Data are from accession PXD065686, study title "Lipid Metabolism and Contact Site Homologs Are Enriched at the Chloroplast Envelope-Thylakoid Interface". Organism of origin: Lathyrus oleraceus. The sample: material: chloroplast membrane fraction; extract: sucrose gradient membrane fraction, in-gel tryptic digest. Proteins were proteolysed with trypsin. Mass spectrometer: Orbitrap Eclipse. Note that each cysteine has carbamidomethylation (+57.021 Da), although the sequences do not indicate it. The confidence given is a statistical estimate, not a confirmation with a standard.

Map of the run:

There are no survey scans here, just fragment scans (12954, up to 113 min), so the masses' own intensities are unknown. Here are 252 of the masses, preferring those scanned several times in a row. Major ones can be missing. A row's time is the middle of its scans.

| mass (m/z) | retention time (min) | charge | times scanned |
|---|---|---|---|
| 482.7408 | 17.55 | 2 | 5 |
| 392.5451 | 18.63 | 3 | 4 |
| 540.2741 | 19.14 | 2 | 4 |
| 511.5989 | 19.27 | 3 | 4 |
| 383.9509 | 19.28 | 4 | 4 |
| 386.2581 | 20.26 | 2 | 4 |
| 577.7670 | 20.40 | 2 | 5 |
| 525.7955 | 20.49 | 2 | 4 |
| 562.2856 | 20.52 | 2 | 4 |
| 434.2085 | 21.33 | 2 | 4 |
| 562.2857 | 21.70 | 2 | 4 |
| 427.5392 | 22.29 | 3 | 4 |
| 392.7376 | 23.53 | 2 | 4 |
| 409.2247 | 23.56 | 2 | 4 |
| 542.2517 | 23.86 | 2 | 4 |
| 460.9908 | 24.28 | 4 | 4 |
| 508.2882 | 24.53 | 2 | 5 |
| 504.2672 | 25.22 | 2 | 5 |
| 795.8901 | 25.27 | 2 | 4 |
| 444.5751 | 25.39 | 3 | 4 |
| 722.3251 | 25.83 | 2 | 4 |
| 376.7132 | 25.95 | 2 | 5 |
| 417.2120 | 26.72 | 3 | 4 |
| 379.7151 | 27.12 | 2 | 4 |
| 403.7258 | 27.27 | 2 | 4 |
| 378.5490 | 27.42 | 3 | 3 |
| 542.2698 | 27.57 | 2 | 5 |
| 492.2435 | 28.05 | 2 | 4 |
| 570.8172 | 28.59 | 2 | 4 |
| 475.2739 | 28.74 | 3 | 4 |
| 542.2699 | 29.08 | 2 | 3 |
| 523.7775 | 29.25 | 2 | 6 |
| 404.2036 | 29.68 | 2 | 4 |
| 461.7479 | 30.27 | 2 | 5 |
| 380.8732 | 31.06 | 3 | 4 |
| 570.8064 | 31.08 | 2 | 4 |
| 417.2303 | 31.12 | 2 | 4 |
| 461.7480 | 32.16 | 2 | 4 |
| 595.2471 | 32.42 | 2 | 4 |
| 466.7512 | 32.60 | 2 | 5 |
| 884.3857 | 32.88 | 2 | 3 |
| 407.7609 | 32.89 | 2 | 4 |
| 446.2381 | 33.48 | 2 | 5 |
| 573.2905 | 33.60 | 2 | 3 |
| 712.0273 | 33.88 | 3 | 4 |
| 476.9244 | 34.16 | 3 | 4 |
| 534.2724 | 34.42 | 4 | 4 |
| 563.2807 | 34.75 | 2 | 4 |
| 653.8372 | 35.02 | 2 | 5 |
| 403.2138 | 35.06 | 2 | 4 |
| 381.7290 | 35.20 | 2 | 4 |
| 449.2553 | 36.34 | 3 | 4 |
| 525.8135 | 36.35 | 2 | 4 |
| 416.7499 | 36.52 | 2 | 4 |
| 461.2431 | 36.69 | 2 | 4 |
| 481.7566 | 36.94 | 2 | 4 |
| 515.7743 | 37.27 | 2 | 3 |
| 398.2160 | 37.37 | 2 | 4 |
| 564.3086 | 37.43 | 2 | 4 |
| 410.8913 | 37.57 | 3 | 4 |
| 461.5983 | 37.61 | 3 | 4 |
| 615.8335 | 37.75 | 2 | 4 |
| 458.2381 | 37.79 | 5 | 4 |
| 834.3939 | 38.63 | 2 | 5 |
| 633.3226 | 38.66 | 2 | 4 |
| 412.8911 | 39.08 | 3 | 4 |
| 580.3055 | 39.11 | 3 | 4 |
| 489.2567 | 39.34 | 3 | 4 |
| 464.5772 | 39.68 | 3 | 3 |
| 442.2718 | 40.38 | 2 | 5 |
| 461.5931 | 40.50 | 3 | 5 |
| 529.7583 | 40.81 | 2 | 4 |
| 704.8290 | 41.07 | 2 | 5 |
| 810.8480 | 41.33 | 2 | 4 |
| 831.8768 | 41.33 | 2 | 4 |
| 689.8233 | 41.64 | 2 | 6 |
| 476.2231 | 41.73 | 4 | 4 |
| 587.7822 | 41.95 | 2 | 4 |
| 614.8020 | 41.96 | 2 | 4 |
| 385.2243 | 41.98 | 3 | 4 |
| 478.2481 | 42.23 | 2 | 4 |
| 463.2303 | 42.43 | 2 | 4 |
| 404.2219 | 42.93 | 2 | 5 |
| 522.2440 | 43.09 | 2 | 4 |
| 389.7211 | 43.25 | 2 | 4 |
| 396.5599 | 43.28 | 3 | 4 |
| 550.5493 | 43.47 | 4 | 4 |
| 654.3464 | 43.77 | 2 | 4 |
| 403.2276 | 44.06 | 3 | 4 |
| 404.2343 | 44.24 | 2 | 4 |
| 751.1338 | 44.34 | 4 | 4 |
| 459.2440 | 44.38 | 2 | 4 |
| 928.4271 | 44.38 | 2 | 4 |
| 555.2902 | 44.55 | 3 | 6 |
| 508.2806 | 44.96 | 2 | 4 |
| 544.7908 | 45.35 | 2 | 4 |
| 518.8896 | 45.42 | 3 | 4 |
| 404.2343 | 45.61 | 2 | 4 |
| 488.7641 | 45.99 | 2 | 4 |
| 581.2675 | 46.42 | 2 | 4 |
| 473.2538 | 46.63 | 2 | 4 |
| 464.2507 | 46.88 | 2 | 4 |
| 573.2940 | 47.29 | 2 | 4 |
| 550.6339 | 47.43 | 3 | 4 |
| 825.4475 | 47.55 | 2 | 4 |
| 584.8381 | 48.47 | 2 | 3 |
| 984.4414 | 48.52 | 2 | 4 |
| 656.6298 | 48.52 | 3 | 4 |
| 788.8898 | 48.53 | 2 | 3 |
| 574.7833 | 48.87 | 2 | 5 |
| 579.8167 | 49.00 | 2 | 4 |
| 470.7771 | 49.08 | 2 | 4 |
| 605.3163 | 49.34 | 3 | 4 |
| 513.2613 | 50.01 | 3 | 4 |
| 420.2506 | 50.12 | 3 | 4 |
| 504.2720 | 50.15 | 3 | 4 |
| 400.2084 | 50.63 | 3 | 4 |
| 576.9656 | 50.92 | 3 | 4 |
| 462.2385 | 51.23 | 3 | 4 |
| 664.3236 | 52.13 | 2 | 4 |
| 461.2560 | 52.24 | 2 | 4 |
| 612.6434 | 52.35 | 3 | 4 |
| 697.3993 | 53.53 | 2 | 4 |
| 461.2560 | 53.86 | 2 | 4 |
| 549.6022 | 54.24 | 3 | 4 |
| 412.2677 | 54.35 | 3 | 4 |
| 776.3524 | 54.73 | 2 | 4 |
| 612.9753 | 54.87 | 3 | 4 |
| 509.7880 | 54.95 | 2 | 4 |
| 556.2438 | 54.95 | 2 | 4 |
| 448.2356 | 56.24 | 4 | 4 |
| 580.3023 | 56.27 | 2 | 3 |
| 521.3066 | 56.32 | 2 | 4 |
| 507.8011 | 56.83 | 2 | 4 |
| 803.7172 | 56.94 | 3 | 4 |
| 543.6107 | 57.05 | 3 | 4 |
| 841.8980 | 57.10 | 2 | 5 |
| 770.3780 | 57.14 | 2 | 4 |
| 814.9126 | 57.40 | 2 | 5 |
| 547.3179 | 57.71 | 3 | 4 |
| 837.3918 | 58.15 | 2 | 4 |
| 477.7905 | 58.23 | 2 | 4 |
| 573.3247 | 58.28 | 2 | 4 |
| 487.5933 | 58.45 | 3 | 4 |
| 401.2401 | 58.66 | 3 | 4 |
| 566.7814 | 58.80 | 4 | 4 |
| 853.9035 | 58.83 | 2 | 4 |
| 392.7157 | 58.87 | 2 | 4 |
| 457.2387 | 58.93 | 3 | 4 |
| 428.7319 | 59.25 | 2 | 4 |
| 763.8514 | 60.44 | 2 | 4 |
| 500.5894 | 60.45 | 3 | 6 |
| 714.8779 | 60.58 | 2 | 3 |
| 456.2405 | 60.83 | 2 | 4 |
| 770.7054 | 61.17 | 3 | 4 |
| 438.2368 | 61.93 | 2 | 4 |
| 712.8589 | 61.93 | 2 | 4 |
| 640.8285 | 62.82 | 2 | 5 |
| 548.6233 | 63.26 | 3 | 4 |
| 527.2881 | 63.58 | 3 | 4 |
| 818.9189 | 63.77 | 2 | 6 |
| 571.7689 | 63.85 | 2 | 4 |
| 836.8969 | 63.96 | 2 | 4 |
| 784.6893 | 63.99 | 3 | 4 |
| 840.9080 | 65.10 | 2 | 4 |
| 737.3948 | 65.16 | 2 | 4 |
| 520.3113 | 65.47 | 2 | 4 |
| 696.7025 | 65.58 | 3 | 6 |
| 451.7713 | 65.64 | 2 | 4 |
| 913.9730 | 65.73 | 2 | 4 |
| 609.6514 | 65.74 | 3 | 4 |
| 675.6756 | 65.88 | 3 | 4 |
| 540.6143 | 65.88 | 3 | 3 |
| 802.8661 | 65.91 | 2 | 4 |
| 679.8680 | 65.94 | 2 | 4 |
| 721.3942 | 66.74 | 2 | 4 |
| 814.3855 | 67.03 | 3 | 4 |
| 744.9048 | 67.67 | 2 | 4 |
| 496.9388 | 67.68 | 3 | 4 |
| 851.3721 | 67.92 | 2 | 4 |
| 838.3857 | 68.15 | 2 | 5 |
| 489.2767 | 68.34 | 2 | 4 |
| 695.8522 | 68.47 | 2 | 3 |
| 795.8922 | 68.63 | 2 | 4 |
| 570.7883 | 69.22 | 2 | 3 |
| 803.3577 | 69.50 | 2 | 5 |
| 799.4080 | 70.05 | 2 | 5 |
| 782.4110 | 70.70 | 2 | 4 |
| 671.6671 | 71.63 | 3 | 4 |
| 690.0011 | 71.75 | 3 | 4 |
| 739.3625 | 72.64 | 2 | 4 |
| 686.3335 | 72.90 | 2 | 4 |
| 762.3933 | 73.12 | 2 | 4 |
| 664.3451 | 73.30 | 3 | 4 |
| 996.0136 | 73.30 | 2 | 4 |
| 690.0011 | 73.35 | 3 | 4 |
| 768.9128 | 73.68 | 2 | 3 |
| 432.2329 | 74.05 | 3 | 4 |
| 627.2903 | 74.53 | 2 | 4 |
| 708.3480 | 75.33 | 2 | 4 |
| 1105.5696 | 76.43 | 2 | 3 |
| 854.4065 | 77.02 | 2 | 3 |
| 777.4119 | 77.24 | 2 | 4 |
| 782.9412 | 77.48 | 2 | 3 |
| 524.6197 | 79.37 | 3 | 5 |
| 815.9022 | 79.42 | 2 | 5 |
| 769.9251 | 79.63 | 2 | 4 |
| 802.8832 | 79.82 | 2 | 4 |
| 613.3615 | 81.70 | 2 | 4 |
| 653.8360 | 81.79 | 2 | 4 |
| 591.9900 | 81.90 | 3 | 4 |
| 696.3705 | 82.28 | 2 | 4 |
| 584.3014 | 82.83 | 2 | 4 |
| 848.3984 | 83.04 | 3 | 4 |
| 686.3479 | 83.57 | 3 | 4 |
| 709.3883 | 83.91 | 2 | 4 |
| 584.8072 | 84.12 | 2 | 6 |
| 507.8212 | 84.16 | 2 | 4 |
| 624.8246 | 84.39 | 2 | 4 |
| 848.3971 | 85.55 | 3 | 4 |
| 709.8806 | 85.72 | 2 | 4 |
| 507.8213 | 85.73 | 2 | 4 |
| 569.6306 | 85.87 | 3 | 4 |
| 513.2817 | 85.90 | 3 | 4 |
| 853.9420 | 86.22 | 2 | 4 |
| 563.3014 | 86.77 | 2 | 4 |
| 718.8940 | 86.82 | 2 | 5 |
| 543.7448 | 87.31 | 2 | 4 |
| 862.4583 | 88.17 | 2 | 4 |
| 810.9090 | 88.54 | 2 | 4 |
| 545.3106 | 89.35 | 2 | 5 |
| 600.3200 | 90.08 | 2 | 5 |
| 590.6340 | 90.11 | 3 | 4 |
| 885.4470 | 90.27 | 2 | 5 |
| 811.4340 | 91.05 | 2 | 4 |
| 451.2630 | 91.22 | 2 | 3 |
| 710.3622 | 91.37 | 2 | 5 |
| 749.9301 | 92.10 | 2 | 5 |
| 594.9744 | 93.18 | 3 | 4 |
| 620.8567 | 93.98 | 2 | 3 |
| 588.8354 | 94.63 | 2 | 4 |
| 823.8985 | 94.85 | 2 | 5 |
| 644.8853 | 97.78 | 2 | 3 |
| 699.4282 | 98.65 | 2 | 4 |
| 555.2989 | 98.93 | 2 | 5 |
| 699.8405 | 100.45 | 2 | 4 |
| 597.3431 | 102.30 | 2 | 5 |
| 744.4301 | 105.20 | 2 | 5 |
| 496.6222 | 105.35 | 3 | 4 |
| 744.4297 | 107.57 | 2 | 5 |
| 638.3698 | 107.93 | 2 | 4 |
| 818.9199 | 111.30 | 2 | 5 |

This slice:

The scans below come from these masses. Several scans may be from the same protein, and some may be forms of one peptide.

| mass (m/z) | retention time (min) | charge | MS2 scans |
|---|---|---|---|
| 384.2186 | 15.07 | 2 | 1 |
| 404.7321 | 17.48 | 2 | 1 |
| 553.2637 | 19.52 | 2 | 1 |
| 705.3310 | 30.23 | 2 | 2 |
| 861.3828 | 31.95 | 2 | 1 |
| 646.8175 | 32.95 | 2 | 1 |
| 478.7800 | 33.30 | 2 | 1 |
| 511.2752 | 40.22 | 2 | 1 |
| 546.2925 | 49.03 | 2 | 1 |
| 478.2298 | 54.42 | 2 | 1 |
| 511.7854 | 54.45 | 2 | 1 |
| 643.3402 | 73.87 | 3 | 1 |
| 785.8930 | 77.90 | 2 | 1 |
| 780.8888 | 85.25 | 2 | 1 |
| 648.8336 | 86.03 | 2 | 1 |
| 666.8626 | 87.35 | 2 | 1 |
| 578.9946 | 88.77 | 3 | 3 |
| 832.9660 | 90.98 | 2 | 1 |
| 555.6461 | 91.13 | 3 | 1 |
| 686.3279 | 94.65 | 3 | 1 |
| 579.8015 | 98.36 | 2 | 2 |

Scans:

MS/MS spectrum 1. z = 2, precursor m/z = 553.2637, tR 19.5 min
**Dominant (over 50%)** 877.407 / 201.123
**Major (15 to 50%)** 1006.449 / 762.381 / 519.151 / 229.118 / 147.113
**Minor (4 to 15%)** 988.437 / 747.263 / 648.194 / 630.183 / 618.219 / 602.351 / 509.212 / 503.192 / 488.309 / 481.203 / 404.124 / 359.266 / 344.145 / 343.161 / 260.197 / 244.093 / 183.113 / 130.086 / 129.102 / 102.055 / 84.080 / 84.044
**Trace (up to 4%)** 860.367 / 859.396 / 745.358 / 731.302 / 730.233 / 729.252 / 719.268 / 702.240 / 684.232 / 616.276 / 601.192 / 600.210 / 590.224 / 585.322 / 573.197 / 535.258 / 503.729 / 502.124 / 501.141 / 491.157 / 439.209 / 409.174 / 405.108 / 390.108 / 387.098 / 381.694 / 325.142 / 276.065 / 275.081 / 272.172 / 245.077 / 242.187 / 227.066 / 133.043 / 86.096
Candidate: VEDCNEVIK, 0.99
What each peak is:
- 84.044: imm. E-H2O
- 84.080: imm. K-NH3
- 86.096: imm. L/I
- 102.055: imm. E
- 129.102: y1-H2O
- 130.086: y1-NH3
- 133.043: imm. C(cam)
- 147.113: y1
- 201.123: a2
- 227.066: internal ED-H2O
- 229.118: b2
- 242.187: y2-H2O
- 244.093: internal NE
- 245.077: internal ED
- 260.197: y2
- 275.081: internal CN
- 276.065: internal DC
- 343.161: internal NEV
- 344.145: b3
- 359.266: y3
- 381.694: y6^2
- 387.098: internal EDC-H2O
- 390.108: internal DCN
- 404.124: internal CNE
- 405.108: internal EDC
- 439.209: y7^2
- 488.309: y4
- 503.192: internal CNEV
- 503.729: y8^2
- 519.151: internal EDCN
- 585.322: y5-NH3
- 590.224: a5
- 600.210: b5-H2O
- 601.192: b5-NH3
- 602.351: y5
- 618.219: b5
- 719.268: a6
- 729.252: b6-H2O
- 730.233: b6-NH3
- 745.358: y6-NH3
- 747.263: b6
- 762.381: y6
- 859.396: y7-H2O
- 877.407: y7
- 988.437: y8-H2O
- 1006.449: y8

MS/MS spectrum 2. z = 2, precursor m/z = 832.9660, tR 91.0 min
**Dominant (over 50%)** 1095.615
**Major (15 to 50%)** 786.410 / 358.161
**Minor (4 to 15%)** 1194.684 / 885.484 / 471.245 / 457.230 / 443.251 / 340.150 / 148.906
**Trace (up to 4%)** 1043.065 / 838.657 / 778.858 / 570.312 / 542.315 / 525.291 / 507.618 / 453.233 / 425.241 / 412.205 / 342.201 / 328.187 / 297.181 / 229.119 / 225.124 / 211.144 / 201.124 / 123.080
Candidate: ELDLVPIVPQDSIAR, 0.90
What each peak is:
- 201.124: internal SI
- 211.144: internal PI
- 225.124: b2-H2O
- 229.119: internal LD
- 328.187: internal DLV
- 340.150: b3-H2O
- 342.201: internal LDL
- 358.161: b3
- 425.241: internal DLVP
- 443.251: a4
- 453.233: b4-H2O
- 471.245: b4
- 542.315: a5
- 570.312: b5
- 786.410: y7
- 885.484: y8
- 1095.615: y10
- 1194.684: y11

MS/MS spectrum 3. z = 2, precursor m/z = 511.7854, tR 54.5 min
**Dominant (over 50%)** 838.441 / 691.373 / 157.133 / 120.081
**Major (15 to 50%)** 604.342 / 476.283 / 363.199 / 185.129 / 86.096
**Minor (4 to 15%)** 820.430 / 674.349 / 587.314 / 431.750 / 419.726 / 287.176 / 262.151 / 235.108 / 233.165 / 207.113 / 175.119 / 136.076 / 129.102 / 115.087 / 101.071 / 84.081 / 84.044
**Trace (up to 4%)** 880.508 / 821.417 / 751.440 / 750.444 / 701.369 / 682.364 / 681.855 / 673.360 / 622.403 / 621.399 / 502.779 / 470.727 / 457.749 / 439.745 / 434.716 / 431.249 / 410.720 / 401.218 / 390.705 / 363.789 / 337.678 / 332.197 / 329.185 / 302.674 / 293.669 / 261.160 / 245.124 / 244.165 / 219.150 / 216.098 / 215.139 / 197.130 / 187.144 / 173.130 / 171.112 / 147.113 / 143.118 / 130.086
Candidate: ALFSQITSR, 0.99
What each peak is:
- 84.044: imm. Q-NH3
- 86.096: imm. L/I
- 101.071: imm. Q
- 120.081: imm. F
- 157.133: a2
- 175.119: y1
- 185.129: b2
- 187.144: internal IT-CO
- 197.130: internal IT-H2O
- 207.113: internal FS-CO
- 215.139: internal IT
- 216.098: internal SQ
- 233.165: internal LF-CO
- 235.108: internal FS
- 245.124: y2-NH3
- 261.160: internal LF
- 262.151: y2
- 293.669: y5-H2O^2
- 302.674: y5^2
- 329.185: internal SQI
- 332.197: b3
- 337.678: y6-NH3^2
- 363.199: y3
- 401.218: b4-H2O
- 410.720: y7-H2O^2
- 419.726: y7^2
- 476.283: y4
- 502.779: parent-H2O^2
- 587.314: y5-NH3
- 604.342: y5
- 673.360: y6-H2O
- 674.349: y6-NH3
- 691.373: y6
- 820.430: y7-H2O
- 821.417: y7-NH3
- 838.441: y7

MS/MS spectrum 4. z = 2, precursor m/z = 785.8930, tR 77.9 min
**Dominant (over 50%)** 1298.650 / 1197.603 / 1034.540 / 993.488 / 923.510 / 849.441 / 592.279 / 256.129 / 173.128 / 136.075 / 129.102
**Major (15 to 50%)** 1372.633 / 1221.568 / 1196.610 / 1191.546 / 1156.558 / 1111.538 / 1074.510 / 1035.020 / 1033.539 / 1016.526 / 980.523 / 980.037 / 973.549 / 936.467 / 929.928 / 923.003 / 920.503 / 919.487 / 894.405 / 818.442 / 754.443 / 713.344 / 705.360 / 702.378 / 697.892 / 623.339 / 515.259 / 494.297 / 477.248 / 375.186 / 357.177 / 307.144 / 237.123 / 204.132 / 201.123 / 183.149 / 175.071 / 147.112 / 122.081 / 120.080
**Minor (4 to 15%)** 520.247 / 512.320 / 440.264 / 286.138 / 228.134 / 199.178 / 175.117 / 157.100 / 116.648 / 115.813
Candidate: SSVTYNTLIDGLCK, 0.99
What each peak is:
- 129.102: y1-H2O
- 136.075: imm. Y
- 147.112: y1
- 175.071: b2
- 256.129: b3-H2O
- 286.138: internal IDG
- 307.144: y2
- 357.177: b4-H2O
- 375.186: b4
- 477.248: y4
- 520.247: b5-H2O
- 592.279: y5
- 705.360: y6
- 818.442: y7
- 919.487: y8
- 1033.539: y9
- 1196.610: y10

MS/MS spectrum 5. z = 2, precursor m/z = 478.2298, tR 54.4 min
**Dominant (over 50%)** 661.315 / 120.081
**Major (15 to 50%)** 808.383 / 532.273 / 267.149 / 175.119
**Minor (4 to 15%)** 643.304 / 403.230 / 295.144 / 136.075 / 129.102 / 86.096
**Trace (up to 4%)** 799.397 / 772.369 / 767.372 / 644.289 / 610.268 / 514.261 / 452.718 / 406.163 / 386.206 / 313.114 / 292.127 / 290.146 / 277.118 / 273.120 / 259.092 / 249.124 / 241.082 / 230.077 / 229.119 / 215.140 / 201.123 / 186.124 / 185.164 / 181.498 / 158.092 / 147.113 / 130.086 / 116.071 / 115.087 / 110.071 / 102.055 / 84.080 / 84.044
Candidate: FFEELDR, 0.99
What each peak is:
- 84.044: imm. E-H2O
- 86.096: imm. L/I
- 102.055: imm. E
- 120.081: imm. F
- 158.092: y1-NH3
- 175.119: y1
- 201.123: internal LD-CO
- 229.119: internal LD
- 241.082: internal EE-H2O
- 249.124: internal FE-CO
- 259.092: internal EE
- 267.149: a2
- 273.120: y2-NH3
- 277.118: internal FE
- 290.146: y2
- 295.144: b2
- 386.206: y3-NH3
- 403.230: y3
- 406.163: internal FEE
- 514.261: y4-H2O
- 532.273: y4
- 643.304: y5-H2O
- 644.289: y5-NH3
- 661.315: y5
- 808.383: y6

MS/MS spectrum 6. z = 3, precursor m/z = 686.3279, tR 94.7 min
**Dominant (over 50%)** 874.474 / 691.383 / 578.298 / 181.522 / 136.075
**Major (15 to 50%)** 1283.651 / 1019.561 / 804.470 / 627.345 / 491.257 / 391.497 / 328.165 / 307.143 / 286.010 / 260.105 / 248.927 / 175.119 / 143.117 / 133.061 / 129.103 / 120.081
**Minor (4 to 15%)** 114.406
Candidate: DCSPNTVTYNTLISALCK, 0.90
What each peak is:
- 129.103: y1-H2O
- 136.075: imm. Y
- 307.143: y2
- 491.257: y4
- 578.298: y5
- 691.383: y6
- 804.470: y7
- 1019.561: y9
- 1283.651: y11

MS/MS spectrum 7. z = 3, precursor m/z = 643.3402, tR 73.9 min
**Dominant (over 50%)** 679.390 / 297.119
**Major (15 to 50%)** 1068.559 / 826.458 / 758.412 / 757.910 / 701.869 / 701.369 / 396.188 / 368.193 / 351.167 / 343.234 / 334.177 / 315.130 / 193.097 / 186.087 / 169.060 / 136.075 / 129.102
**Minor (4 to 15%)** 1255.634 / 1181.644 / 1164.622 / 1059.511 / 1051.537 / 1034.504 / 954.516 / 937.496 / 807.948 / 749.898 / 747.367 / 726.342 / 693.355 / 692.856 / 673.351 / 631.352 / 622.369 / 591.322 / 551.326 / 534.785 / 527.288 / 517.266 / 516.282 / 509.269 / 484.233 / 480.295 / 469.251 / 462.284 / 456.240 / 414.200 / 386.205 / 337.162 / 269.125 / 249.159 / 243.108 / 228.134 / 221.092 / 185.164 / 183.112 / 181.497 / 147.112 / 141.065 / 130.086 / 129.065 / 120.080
Candidate: EGQVIGYLNQFGAAHPVK, 0.99
What each peak is:
- 120.080: imm. F
- 129.065: internal GA
- 129.102: y1-H2O
- 130.086: y1-NH3
- 136.075: imm. Y
- 147.112: y1
- 169.060: b2-H2O
- 186.087: internal GQ
- 193.097: internal GY-CO
- 221.092: internal GY
- 228.134: internal QV
- 243.108: internal NQ
- 297.119: b3-H2O
- 315.130: b3
- 334.177: internal IGY
- 337.162: internal GAAH
- 343.234: y3
- 386.205: a4
- 396.188: b4-H2O
- 414.200: b4
- 462.284: y4-H2O
- 469.251: y9-NH3^2
- 480.295: y4
- 509.269: b5-H2O
- 527.288: b5
- 534.785: y10^2
- 551.326: y5
- 591.322: y11^2
- 622.369: y6
- 679.390: y7
- 692.856: y13-NH3^2
- 693.355: y13-NH3^2+i
- 701.369: y13^2
- 701.869: y13^2+i
- 747.367: b7
- 757.910: y14^2
- 758.412: y14^2+i
- 826.458: y8
- 937.496: y9-NH3
- 954.516: y9
- 1051.537: y10-NH3
- 1068.559: y10
- 1164.622: y11-NH3
- 1181.644: y11

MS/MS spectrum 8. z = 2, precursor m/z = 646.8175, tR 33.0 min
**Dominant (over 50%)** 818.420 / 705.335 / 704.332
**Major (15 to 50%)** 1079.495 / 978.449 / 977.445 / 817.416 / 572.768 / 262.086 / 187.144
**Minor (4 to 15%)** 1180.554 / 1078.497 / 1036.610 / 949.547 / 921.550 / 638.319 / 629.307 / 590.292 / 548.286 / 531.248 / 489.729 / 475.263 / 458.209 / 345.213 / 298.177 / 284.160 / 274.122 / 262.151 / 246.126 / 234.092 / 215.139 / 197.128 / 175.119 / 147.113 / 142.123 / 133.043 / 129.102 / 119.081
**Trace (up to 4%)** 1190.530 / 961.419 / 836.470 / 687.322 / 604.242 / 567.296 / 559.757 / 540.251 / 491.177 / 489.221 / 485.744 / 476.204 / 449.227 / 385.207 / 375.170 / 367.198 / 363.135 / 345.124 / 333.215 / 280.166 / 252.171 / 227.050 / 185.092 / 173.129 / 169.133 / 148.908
Candidate: LTTCLGGDNVSR, 0.99
What each peak is:
- 133.043: imm. C(cam)
- 175.119: y1
- 187.144: a2
- 197.128: b2-H2O
- 215.139: b2
- 262.151: y2
- 298.177: b3-H2O
- 345.124: internal TTC-H2O
- 363.135: internal TTC
- 375.170: internal TCL
- 458.209: b4-H2O
- 475.263: y4
- 590.292: y5
- 704.332: y7
- 817.416: y8
- 977.445: y9
- 1078.497: y10

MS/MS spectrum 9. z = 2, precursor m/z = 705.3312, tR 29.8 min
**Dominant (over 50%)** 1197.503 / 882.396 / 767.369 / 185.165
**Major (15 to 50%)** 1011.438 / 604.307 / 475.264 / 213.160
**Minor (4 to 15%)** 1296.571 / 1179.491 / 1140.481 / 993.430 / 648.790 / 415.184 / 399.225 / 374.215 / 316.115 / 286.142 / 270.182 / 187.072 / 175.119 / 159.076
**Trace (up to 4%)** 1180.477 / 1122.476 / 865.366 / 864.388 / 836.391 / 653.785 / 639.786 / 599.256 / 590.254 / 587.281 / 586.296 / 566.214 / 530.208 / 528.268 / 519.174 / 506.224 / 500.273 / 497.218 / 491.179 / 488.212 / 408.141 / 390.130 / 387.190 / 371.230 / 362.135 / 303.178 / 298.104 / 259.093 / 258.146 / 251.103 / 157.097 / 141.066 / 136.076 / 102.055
Candidate: no confident match

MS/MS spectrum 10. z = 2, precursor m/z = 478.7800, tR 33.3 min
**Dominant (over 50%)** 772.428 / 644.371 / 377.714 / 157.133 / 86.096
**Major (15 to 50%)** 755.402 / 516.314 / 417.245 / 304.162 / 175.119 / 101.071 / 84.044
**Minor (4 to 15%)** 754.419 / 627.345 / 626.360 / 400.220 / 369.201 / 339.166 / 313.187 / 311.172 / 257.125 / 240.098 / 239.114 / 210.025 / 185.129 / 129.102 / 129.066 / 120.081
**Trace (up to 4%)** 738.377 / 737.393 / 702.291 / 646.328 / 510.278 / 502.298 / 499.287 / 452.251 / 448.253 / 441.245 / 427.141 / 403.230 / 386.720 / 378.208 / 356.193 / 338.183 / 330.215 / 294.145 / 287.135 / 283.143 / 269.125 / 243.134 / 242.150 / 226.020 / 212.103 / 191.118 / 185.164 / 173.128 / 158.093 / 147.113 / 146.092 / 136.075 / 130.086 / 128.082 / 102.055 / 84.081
Candidate: AIQQVLER, 0.99
What each peak is:
- 84.044: imm. E-H2O
- 86.096: imm. L/I
- 101.071: imm. Q
- 102.055: imm. E
- 157.133: a2
- 158.093: y1-NH3
- 175.119: y1
- 185.129: b2
- 242.150: internal IQ
- 243.134: internal LE
- 257.125: internal QQ
- 287.135: y2-NH3
- 304.162: y2
- 313.187: b3
- 356.193: internal QQV
- 377.714: y6-H2O^2
- 378.208: y6-NH3^2
- 386.720: y6^2
- 400.220: y3-NH3
- 417.245: y3
- 441.245: b4
- 499.287: y4-NH3
- 516.314: y4
- 626.360: y5-H2O
- 627.345: y5-NH3
- 644.371: y5
- 754.419: y6-H2O
- 755.402: y6-NH3
- 772.428: y6

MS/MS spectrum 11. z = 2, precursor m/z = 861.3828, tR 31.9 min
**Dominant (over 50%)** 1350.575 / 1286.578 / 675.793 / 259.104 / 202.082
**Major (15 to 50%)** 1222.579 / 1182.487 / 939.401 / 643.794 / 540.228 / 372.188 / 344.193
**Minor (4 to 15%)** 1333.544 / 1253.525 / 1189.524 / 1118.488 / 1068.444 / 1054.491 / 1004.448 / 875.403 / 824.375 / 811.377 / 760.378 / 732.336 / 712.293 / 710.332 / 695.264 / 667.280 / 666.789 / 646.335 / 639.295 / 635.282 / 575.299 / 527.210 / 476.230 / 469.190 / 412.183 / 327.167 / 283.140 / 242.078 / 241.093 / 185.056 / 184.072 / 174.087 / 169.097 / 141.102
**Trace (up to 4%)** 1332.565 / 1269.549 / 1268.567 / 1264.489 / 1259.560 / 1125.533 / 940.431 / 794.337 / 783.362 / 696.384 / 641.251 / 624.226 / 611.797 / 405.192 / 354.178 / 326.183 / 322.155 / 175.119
Candidate: NSGLPANEDNAVAM[Oxidation]M[Oxidation]R, 0.99
What each peak is:
- 141.102: internal PA-CO
- 169.097: internal PA
- 174.087: a2
- 175.119: y1
- 184.072: b2-H2O
- 185.056: b2-NH3
- 202.082: b2
- 241.093: b3-H2O
- 242.078: b3-NH3
- 259.104: b3
- 283.140: internal PAN
- 322.155: y2
- 344.193: a4
- 354.178: b4-H2O
- 372.188: b4
- 405.192: y3-CH4SO
- 412.183: internal PANE
- 469.190: y3
- 476.230: y4-CH4SO
- 527.210: internal PANED
- 540.228: y4
- 575.299: y5-CH4SO
- 639.295: y5
- 641.251: internal PANEDN
- 643.794: y12-CH4SO^2
- 646.335: y6-CH4SO
- 666.789: y12-H2O^2
- 667.280: y12-NH3^2
- 675.793: y12^2
- 710.332: y6
- 732.336: y13^2
- 760.378: y7-CH4SO
- 783.362: b8
- 824.375: y7
- 875.403: y8-CH4SO
- 939.401: y8
- 1004.448: y9-CH4SO
- 1068.444: y9
- 1118.488: y10-CH4SO
- 1182.487: y10
- 1189.524: y11-CH4SO
- 1253.525: y11
- 1286.578: y12-CH4SO
- 1332.565: y12-H2O
- 1333.544: y12-NH3
- 1350.575: y12

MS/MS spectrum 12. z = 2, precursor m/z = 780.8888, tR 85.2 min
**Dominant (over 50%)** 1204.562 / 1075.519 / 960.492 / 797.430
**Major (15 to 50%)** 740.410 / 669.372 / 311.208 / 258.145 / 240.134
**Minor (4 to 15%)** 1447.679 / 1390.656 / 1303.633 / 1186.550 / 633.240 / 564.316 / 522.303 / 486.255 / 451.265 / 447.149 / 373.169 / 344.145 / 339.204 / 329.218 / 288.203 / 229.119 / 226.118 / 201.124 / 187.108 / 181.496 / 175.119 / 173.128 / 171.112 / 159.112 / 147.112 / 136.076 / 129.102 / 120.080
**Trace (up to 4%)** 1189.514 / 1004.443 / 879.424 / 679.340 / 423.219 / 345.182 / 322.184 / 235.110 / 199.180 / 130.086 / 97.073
Candidate: IGSVEDYGAFAYLR, 0.99
What each peak is:
- 120.080: imm. F
- 136.076: imm. Y
- 159.112: internal SV-CO
- 171.112: b2
- 175.119: y1
- 187.108: internal SV
- 201.124: internal VE-CO
- 229.119: internal VE
- 240.134: b3-H2O
- 258.145: b3
- 288.203: y2
- 339.204: b4-H2O
- 344.145: internal VED
- 373.169: internal GSVE
- 451.265: y3
- 486.255: b5
- 522.303: y4
- 669.372: y5
- 740.410: y6
- 797.430: y7
- 960.492: y8
- 1075.519: y9
- 1186.550: y10-H2O
- 1204.562: y10
- 1303.633: y11
- 1390.656: y12
- 1447.679: y13

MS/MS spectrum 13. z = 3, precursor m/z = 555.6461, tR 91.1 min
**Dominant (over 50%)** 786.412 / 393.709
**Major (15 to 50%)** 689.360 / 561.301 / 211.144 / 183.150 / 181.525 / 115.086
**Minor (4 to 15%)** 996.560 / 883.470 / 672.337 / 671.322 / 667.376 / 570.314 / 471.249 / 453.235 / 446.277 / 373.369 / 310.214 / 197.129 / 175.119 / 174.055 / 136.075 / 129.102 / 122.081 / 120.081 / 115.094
Same neutral mass as scan 2, in a different charge state and at about the same time. Shared peaks include that scan's b4, b5 and y7.
Candidate: ELDLVPIVPQDSIAR, 0.99
What each peak is:
- 175.119: y1
- 183.150: internal PI-CO
- 197.129: internal VP
- 211.144: internal PI
- 310.214: internal LVP
- 393.709: y7^2
- 446.277: y4
- 453.235: b4-H2O
- 471.249: b4
- 561.301: y5
- 570.314: b5
- 667.376: b6
- 672.337: y6-NH3
- 689.360: y6
- 786.412: y7

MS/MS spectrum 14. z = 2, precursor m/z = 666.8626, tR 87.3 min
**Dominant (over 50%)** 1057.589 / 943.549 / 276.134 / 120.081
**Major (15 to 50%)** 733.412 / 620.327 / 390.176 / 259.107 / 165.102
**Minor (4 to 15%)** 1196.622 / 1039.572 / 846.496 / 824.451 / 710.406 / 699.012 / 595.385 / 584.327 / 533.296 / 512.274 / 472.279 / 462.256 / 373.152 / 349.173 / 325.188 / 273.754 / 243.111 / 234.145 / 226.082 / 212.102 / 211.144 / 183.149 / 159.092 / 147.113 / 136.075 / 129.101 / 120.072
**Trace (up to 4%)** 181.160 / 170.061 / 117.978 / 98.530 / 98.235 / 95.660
Candidate: FQNPILSALDSK, 0.99
What each peak is:
- 120.081: imm. F
- 129.101: y1-H2O
- 147.113: y1
- 183.149: internal PI-CO
- 211.144: internal PI
- 212.102: internal NP
- 234.145: y2
- 243.111: internal QN
- 259.107: b2-NH3
- 276.134: b2
- 325.188: internal NPI
- 349.173: y3
- 373.152: b3-NH3
- 390.176: b3
- 462.256: y4
- 472.279: y9^2
- 533.296: y5
- 584.327: y11-H2O^2
- 595.385: internal PILSAL
- 620.327: y6
- 733.412: y7
- 846.496: y8
- 943.549: y9
- 1039.572: y10-H2O
- 1057.589: y10

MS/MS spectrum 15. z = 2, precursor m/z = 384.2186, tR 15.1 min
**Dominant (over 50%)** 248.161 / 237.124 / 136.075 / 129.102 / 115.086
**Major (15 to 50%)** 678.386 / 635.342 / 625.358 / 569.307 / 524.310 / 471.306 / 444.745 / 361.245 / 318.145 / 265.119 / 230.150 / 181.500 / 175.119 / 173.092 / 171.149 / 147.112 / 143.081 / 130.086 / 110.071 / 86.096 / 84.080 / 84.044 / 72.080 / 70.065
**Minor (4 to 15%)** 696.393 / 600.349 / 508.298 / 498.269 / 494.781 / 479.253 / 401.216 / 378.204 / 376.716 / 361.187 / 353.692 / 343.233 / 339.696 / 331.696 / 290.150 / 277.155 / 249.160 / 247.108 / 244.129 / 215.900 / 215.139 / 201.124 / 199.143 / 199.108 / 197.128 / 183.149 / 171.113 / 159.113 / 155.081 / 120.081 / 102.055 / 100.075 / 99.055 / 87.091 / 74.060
Candidate: AATYITK, 0.99
What each peak is:
- 74.060: imm. T
- 84.080: imm. K-NH3
- 86.096: imm. L/I
- 115.086: a2
- 129.102: y1-H2O
- 130.086: y1-NH3
- 136.075: imm. Y
- 143.081: b2
- 147.112: y1
- 155.081: internal AT-H2O
- 173.092: internal AT
- 197.128: internal IT-H2O
- 215.139: internal IT
- 230.150: y2-H2O
- 237.124: internal TY-CO
- 244.129: b3
- 247.108: internal TY-H2O
- 248.161: y2
- 249.160: internal YI-CO
- 265.119: internal TY
- 277.155: internal YI
- 339.696: y6-H2O^2
- 343.233: y3-H2O
- 361.245: y3
- 378.204: internal TYI
- 479.253: internal TYIT
- 524.310: y4
- 625.358: y5
- 678.386: y6-H2O
- 696.393: y6

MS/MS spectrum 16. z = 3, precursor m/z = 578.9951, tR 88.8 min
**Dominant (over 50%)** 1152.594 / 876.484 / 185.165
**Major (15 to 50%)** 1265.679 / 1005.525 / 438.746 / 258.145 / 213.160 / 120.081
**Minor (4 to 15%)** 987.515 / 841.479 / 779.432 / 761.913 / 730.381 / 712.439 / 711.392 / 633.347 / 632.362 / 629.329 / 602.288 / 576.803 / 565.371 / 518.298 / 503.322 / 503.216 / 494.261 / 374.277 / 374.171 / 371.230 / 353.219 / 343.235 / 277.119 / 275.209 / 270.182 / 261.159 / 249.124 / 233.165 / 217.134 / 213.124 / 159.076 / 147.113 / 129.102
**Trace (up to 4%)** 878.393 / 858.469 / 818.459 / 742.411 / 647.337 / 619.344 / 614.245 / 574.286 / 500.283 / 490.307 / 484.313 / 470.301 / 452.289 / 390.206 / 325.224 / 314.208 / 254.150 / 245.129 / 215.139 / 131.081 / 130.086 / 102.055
Candidate: VLTGVLFEPFEEVKK, 0.99
What each peak is:
- 102.055: imm. E
- 120.081: imm. F
- 129.102: y1-H2O
- 130.086: y1-NH3
- 131.081: internal TG-CO
- 147.113: y1
- 159.076: internal TG
- 185.165: a2
- 213.160: b2
- 215.139: internal LT
- 217.134: internal PF-CO
- 233.165: internal LF-CO
- 245.129: internal PF
- 249.124: internal FE-CO
- 258.145: internal TGV
- 261.159: internal LF
- 270.182: internal GVL
- 275.209: y2
- 277.119: internal FE
- 314.208: b3
- 343.235: a4
- 353.219: b4-H2O
- 371.230: b4
- 374.171: internal FEP
- 374.277: y3
- 390.206: internal LFE
- 438.746: y7^2
- 452.289: b5-H2O
- 470.301: b5
- 494.261: y8-H2O^2
- 503.216: internal EPFE
- 503.322: y4
- 565.371: b6-H2O
- 576.803: y9^2
- 602.288: internal PFEEV
- 632.362: y5
- 633.347: y10^2
- 711.392: y12^2
- 712.439: b7-H2O
- 730.381: internal PFEEVK
- 761.913: y13^2
- 779.432: y6
- 818.459: y14^2
- 841.479: b8-H2O
- 858.469: y7-H2O
- 876.484: y7
- 987.515: y8-H2O
- 1005.525: y8
- 1152.594: y9
- 1265.679: y10

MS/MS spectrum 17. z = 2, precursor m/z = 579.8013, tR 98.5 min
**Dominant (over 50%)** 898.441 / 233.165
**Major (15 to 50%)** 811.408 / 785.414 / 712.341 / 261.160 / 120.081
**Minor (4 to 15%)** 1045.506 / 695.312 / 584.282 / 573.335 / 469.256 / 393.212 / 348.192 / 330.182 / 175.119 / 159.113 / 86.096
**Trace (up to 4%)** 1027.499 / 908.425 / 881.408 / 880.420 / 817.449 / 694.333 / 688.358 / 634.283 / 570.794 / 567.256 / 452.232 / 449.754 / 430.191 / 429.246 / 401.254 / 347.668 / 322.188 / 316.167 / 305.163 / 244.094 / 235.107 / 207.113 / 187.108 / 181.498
Candidate: LFSVQDFFR, 0.99
What each peak is:
- 86.096: imm. L/I
- 120.081: imm. F
- 159.113: internal SV-CO
- 175.119: y1
- 187.108: internal SV
- 207.113: internal FS-CO
- 233.165: a2
- 235.107: internal FS
- 244.094: internal QD
- 261.160: b2
- 305.163: y2-NH3
- 322.188: y2
- 330.182: b3-H2O
- 347.668: y5-H2O^2
- 348.192: b3
- 429.246: b4-H2O
- 430.191: internal SVQD
- 452.232: y3-NH3
- 469.256: y3
- 567.256: y4-NH3
- 570.794: parent-H2O^2
- 584.282: y4
- 694.333: y5-H2O
- 695.312: y5-NH3
- 712.341: y5
- 811.408: y6
- 881.408: y7-NH3
- 898.441: y7
- 1027.499: y8-H2O
- 1045.506: y8

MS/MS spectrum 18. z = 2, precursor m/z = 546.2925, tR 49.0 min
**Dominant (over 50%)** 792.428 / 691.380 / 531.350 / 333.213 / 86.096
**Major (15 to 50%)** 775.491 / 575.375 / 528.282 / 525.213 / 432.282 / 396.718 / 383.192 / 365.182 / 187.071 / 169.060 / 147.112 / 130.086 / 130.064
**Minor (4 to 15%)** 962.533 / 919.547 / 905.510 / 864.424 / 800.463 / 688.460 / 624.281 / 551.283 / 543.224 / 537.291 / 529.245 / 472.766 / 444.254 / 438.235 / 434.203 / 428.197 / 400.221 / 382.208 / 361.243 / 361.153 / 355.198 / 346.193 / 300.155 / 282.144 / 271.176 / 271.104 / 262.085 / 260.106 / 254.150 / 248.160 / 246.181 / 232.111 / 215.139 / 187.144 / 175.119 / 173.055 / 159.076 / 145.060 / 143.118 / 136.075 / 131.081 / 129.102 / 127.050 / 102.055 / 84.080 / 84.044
Candidate: EGLTCVVSVK, 0.99
What each peak is:
- 84.044: imm. E-H2O
- 84.080: imm. K-NH3
- 86.096: imm. L/I
- 102.055: a1
- 129.102: y1-H2O
- 130.086: y1-NH3
- 147.112: y1
- 159.076: a2
- 169.060: b2-H2O
- 187.071: b2
- 187.144: internal LT-CO
- 215.139: internal LT
- 232.111: internal CV-CO
- 246.181: y2
- 260.106: internal CV
- 262.085: internal TC
- 282.144: b3-H2O
- 300.155: b3
- 333.213: y3
- 346.193: y6^2
- 361.153: internal TCV
- 383.192: b4-H2O
- 396.718: y7^2
- 432.282: y4
- 444.254: y8-H2O^2
- 472.766: y9-H2O^2
- 531.350: y5
- 537.291: parent-H2O^2
- 543.224: b5-H2O
- 691.380: y6
- 792.428: y7
- 905.510: y8
- 962.533: y9
Probable co-eluting peptide: GDGSSITLLTK [z=2] - b2 173.055, y2 248.160, y3 361.243, y5 575.375, y6 688.460, y7 775.491, y9 919.547

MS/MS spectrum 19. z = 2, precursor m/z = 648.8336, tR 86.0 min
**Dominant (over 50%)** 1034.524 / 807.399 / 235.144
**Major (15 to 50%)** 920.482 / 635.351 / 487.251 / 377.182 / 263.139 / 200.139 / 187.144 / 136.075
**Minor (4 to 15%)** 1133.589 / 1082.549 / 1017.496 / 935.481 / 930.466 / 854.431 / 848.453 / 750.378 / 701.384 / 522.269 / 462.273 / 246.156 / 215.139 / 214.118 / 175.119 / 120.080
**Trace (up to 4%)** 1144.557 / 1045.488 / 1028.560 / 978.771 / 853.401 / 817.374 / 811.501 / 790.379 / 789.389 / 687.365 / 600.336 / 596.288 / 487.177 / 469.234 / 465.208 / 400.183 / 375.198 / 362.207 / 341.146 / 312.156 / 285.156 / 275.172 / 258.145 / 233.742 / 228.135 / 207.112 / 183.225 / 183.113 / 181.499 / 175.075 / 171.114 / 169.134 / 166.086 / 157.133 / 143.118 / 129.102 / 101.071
Candidate: YVNIGDIFEAR, 0.99
What each peak is:
- 120.080: imm. F
- 136.075: imm. Y
- 143.118: internal IG-CO
- 171.114: internal IG
- 175.119: y1
- 200.139: internal NI-CO
- 214.118: internal VN
- 228.135: internal NI
- 235.144: a2
- 246.156: y2
- 263.139: b2
- 285.156: internal NIG
- 375.198: y3
- 377.182: b3
- 400.183: internal NIGD
- 522.269: y4
- 635.351: y5
- 750.378: y6
- 789.389: y7-H2O
- 790.379: y7-NH3
- 807.399: y7
- 920.482: y8
- 1017.496: y9-NH3
- 1034.524: y9
- 1133.589: y10
Probable co-eluting peptide: TIFSFTLPDQK [z=2] - b2 215.139, y2 275.172, b3 362.207, y4 487.251, y5 600.336, y6 701.384, y7 848.453, y8 935.481, y9 1082.549

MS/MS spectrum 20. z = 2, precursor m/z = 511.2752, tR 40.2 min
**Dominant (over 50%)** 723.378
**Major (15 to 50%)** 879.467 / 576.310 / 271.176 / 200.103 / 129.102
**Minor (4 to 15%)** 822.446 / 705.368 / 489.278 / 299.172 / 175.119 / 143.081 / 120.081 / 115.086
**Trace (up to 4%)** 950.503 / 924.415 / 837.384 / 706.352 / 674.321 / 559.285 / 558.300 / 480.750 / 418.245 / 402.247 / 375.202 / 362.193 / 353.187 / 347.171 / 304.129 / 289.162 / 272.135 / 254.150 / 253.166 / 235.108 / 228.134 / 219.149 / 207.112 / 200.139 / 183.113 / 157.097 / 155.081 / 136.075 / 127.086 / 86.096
Candidate: AAGVFSSINR, 0.99
What each peak is:
- 86.096: imm. L/I
- 115.086: a2
- 120.081: imm. F
- 129.102: internal GV-CO
- 143.081: b2
- 157.097: internal GV
- 175.119: y1
- 200.103: b3
- 200.139: internal IN-CO
- 207.112: internal FS-CO
- 228.134: internal IN
- 235.108: internal FS
- 271.176: a4
- 272.135: y2-NH3
- 289.162: y2
- 299.172: b4
- 353.187: y6-H2O^2
- 362.193: y6^2
- 375.202: internal AGVF
- 402.247: y3
- 489.278: y4
- 558.300: y5-H2O
- 559.285: y5-NH3
- 576.310: y5
- 705.368: y6-H2O
- 706.352: y6-NH3
- 723.378: y6
- 822.446: y7
- 879.467: y8
- 950.503: y9

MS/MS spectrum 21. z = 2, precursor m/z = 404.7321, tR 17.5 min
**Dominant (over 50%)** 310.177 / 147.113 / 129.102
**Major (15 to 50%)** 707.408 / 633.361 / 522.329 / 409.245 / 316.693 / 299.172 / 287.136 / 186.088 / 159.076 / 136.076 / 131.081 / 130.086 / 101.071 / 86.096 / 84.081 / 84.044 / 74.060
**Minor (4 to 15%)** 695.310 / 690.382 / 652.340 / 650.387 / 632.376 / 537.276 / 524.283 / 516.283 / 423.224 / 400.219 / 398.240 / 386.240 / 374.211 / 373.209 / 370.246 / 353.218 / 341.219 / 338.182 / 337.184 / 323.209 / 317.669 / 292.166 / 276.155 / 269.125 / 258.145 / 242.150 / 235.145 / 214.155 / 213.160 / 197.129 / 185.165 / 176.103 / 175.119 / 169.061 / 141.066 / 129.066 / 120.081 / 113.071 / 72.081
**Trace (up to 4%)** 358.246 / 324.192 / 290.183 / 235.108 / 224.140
Candidate: TGQLVYK, 0.50; alternatively TGQIVYK, 0.50
What each peak is (best match):
- 72.081: imm. V
- 74.060: a1
- 84.044: imm. Q-NH3
- 84.081: imm. K-NH3
- 86.096: imm. L/I
- 101.071: imm. Q
- 129.102: y1-H2O
- 130.086: y1-NH3
- 131.081: a2
- 136.076: imm. Y
- 141.066: b2-H2O
- 147.113: y1
- 159.076: b2
- 185.165: internal LV-CO
- 186.088: internal GQ
- 213.160: internal LV
- 214.155: internal QL-CO
- 242.150: internal QL
- 269.125: b3-H2O
- 287.136: b3
- 292.166: y2-H2O
- 299.172: internal GQL
- 310.177: y2
- 341.219: internal QLV
- 398.240: internal GQLV
- 400.219: b4
- 409.245: y3
- 522.329: y4
- 633.361: y5-NH3
- 650.387: y5
- 690.382: y6-NH3
- 707.408: y6

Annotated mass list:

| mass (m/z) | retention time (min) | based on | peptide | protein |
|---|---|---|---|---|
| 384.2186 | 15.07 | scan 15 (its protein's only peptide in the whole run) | AATYITK | Membrane protein YjcL (A0A9D5GX39) (rests on one peptide) |
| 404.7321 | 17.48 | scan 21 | TGQLVYK (I or L uncertain) | NAD(P)-binding domain-containing protein (A0A9D4Y402) |
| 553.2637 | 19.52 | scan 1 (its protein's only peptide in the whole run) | VEDCNEVIK | RRM domain-containing protein (A0A9D4W9I7) (rests on one peptide) |
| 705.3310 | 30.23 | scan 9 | no label | - |
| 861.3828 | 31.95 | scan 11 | NSGLPANEDNAVAM[Oxidation]M[Oxidation]R | EF-hand domain-containing protein (A0A9D4WFK9) |
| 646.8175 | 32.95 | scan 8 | LTTCLGGDNVSR | DUF7781 domain-containing protein (A0A9D5AQ22) |
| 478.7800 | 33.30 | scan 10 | AIQQVLER | S1 motif domain-containing protein (A0A9D4WRB1) |
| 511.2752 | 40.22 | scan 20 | AAGVFSSINR | DUF1995 domain-containing protein (A0A9D5A7L0) |
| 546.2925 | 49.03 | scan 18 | EGLTCVVSVK | DNA gyrase subunit B (A0A9D4XYK5) |
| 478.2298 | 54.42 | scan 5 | FFEELDR | EF-hand domain-containing protein (A0A9D4WFK9) |
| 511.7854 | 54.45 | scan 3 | ALFSQITSR | a variant or close relative of NAD(P)-binding domain-containing protein (A0A9D4Y402) |
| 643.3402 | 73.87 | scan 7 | EGQVIGYLNQFGAAHPVK | Lipoyl-binding domain-containing protein (A0A9D5ADS7) |
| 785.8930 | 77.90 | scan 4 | SSVTYNTLIDGLCK | Uncharacterized protein (A0A9D5A506) |
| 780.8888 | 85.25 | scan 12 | IGSVEDYGAFAYLR | S1 motif domain-containing protein (A0A9D4WRB1) |
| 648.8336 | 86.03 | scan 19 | YVNIGDIFEAR | S1 motif domain-containing protein (A0A9D4WRB1) |
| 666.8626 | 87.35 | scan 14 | FQNPILSALDSK | Leucine aminopeptidase 1 (A0A9D4YLM9) |
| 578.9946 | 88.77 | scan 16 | VLTGVLFEPFEEVKK | Ferritin (A0A9D4YB96) |
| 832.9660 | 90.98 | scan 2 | ELDLVPIVPQDSIAR | Ferritin (A0A9D4YB96) |
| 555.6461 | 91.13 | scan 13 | ELDLVPIVPQDSIAR | Ferritin (A0A9D4YB96) |
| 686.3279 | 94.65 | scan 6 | DCSPNTVTYNTLISALCK | Uncharacterized protein (A0A9D5A506) |
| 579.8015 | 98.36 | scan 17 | LFSVQDFFR | EF-hand domain-containing protein (A0A9D4WFK9) |

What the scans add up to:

- Scans 2, 13 and 16: 2 peptides of Ferritin (KIW84_021040, A0A9D4YB96). These scans cover residues 86-115 of its 289 residues.
- Scans 3 and 21: 2 peptides of NAD(P)-binding domain-containing protein (KIW84_034442, A0A9D4Y402) or of its close relatives.
- Scans 4 and 6: 2 peptides of Uncharacterized protein (KIW84_061836, A0A9D5A506). These scans cover residues 378-395 and 522-535 of its 767 residues.
- Scans 5, 11 and 17: 3 peptides of EF-hand domain-containing protein (KIW84_065015, A0A9D4WFK9). These scans cover residues 348-356, 365-371 and 454-469 of its 799 residues.
- Scans 10, 12 and 19: 3 peptides of S1 motif domain-containing protein (KIW84_052914, A0A9D4WRB1). These scans cover residues 194-218 and 384-391 of its 393 residues.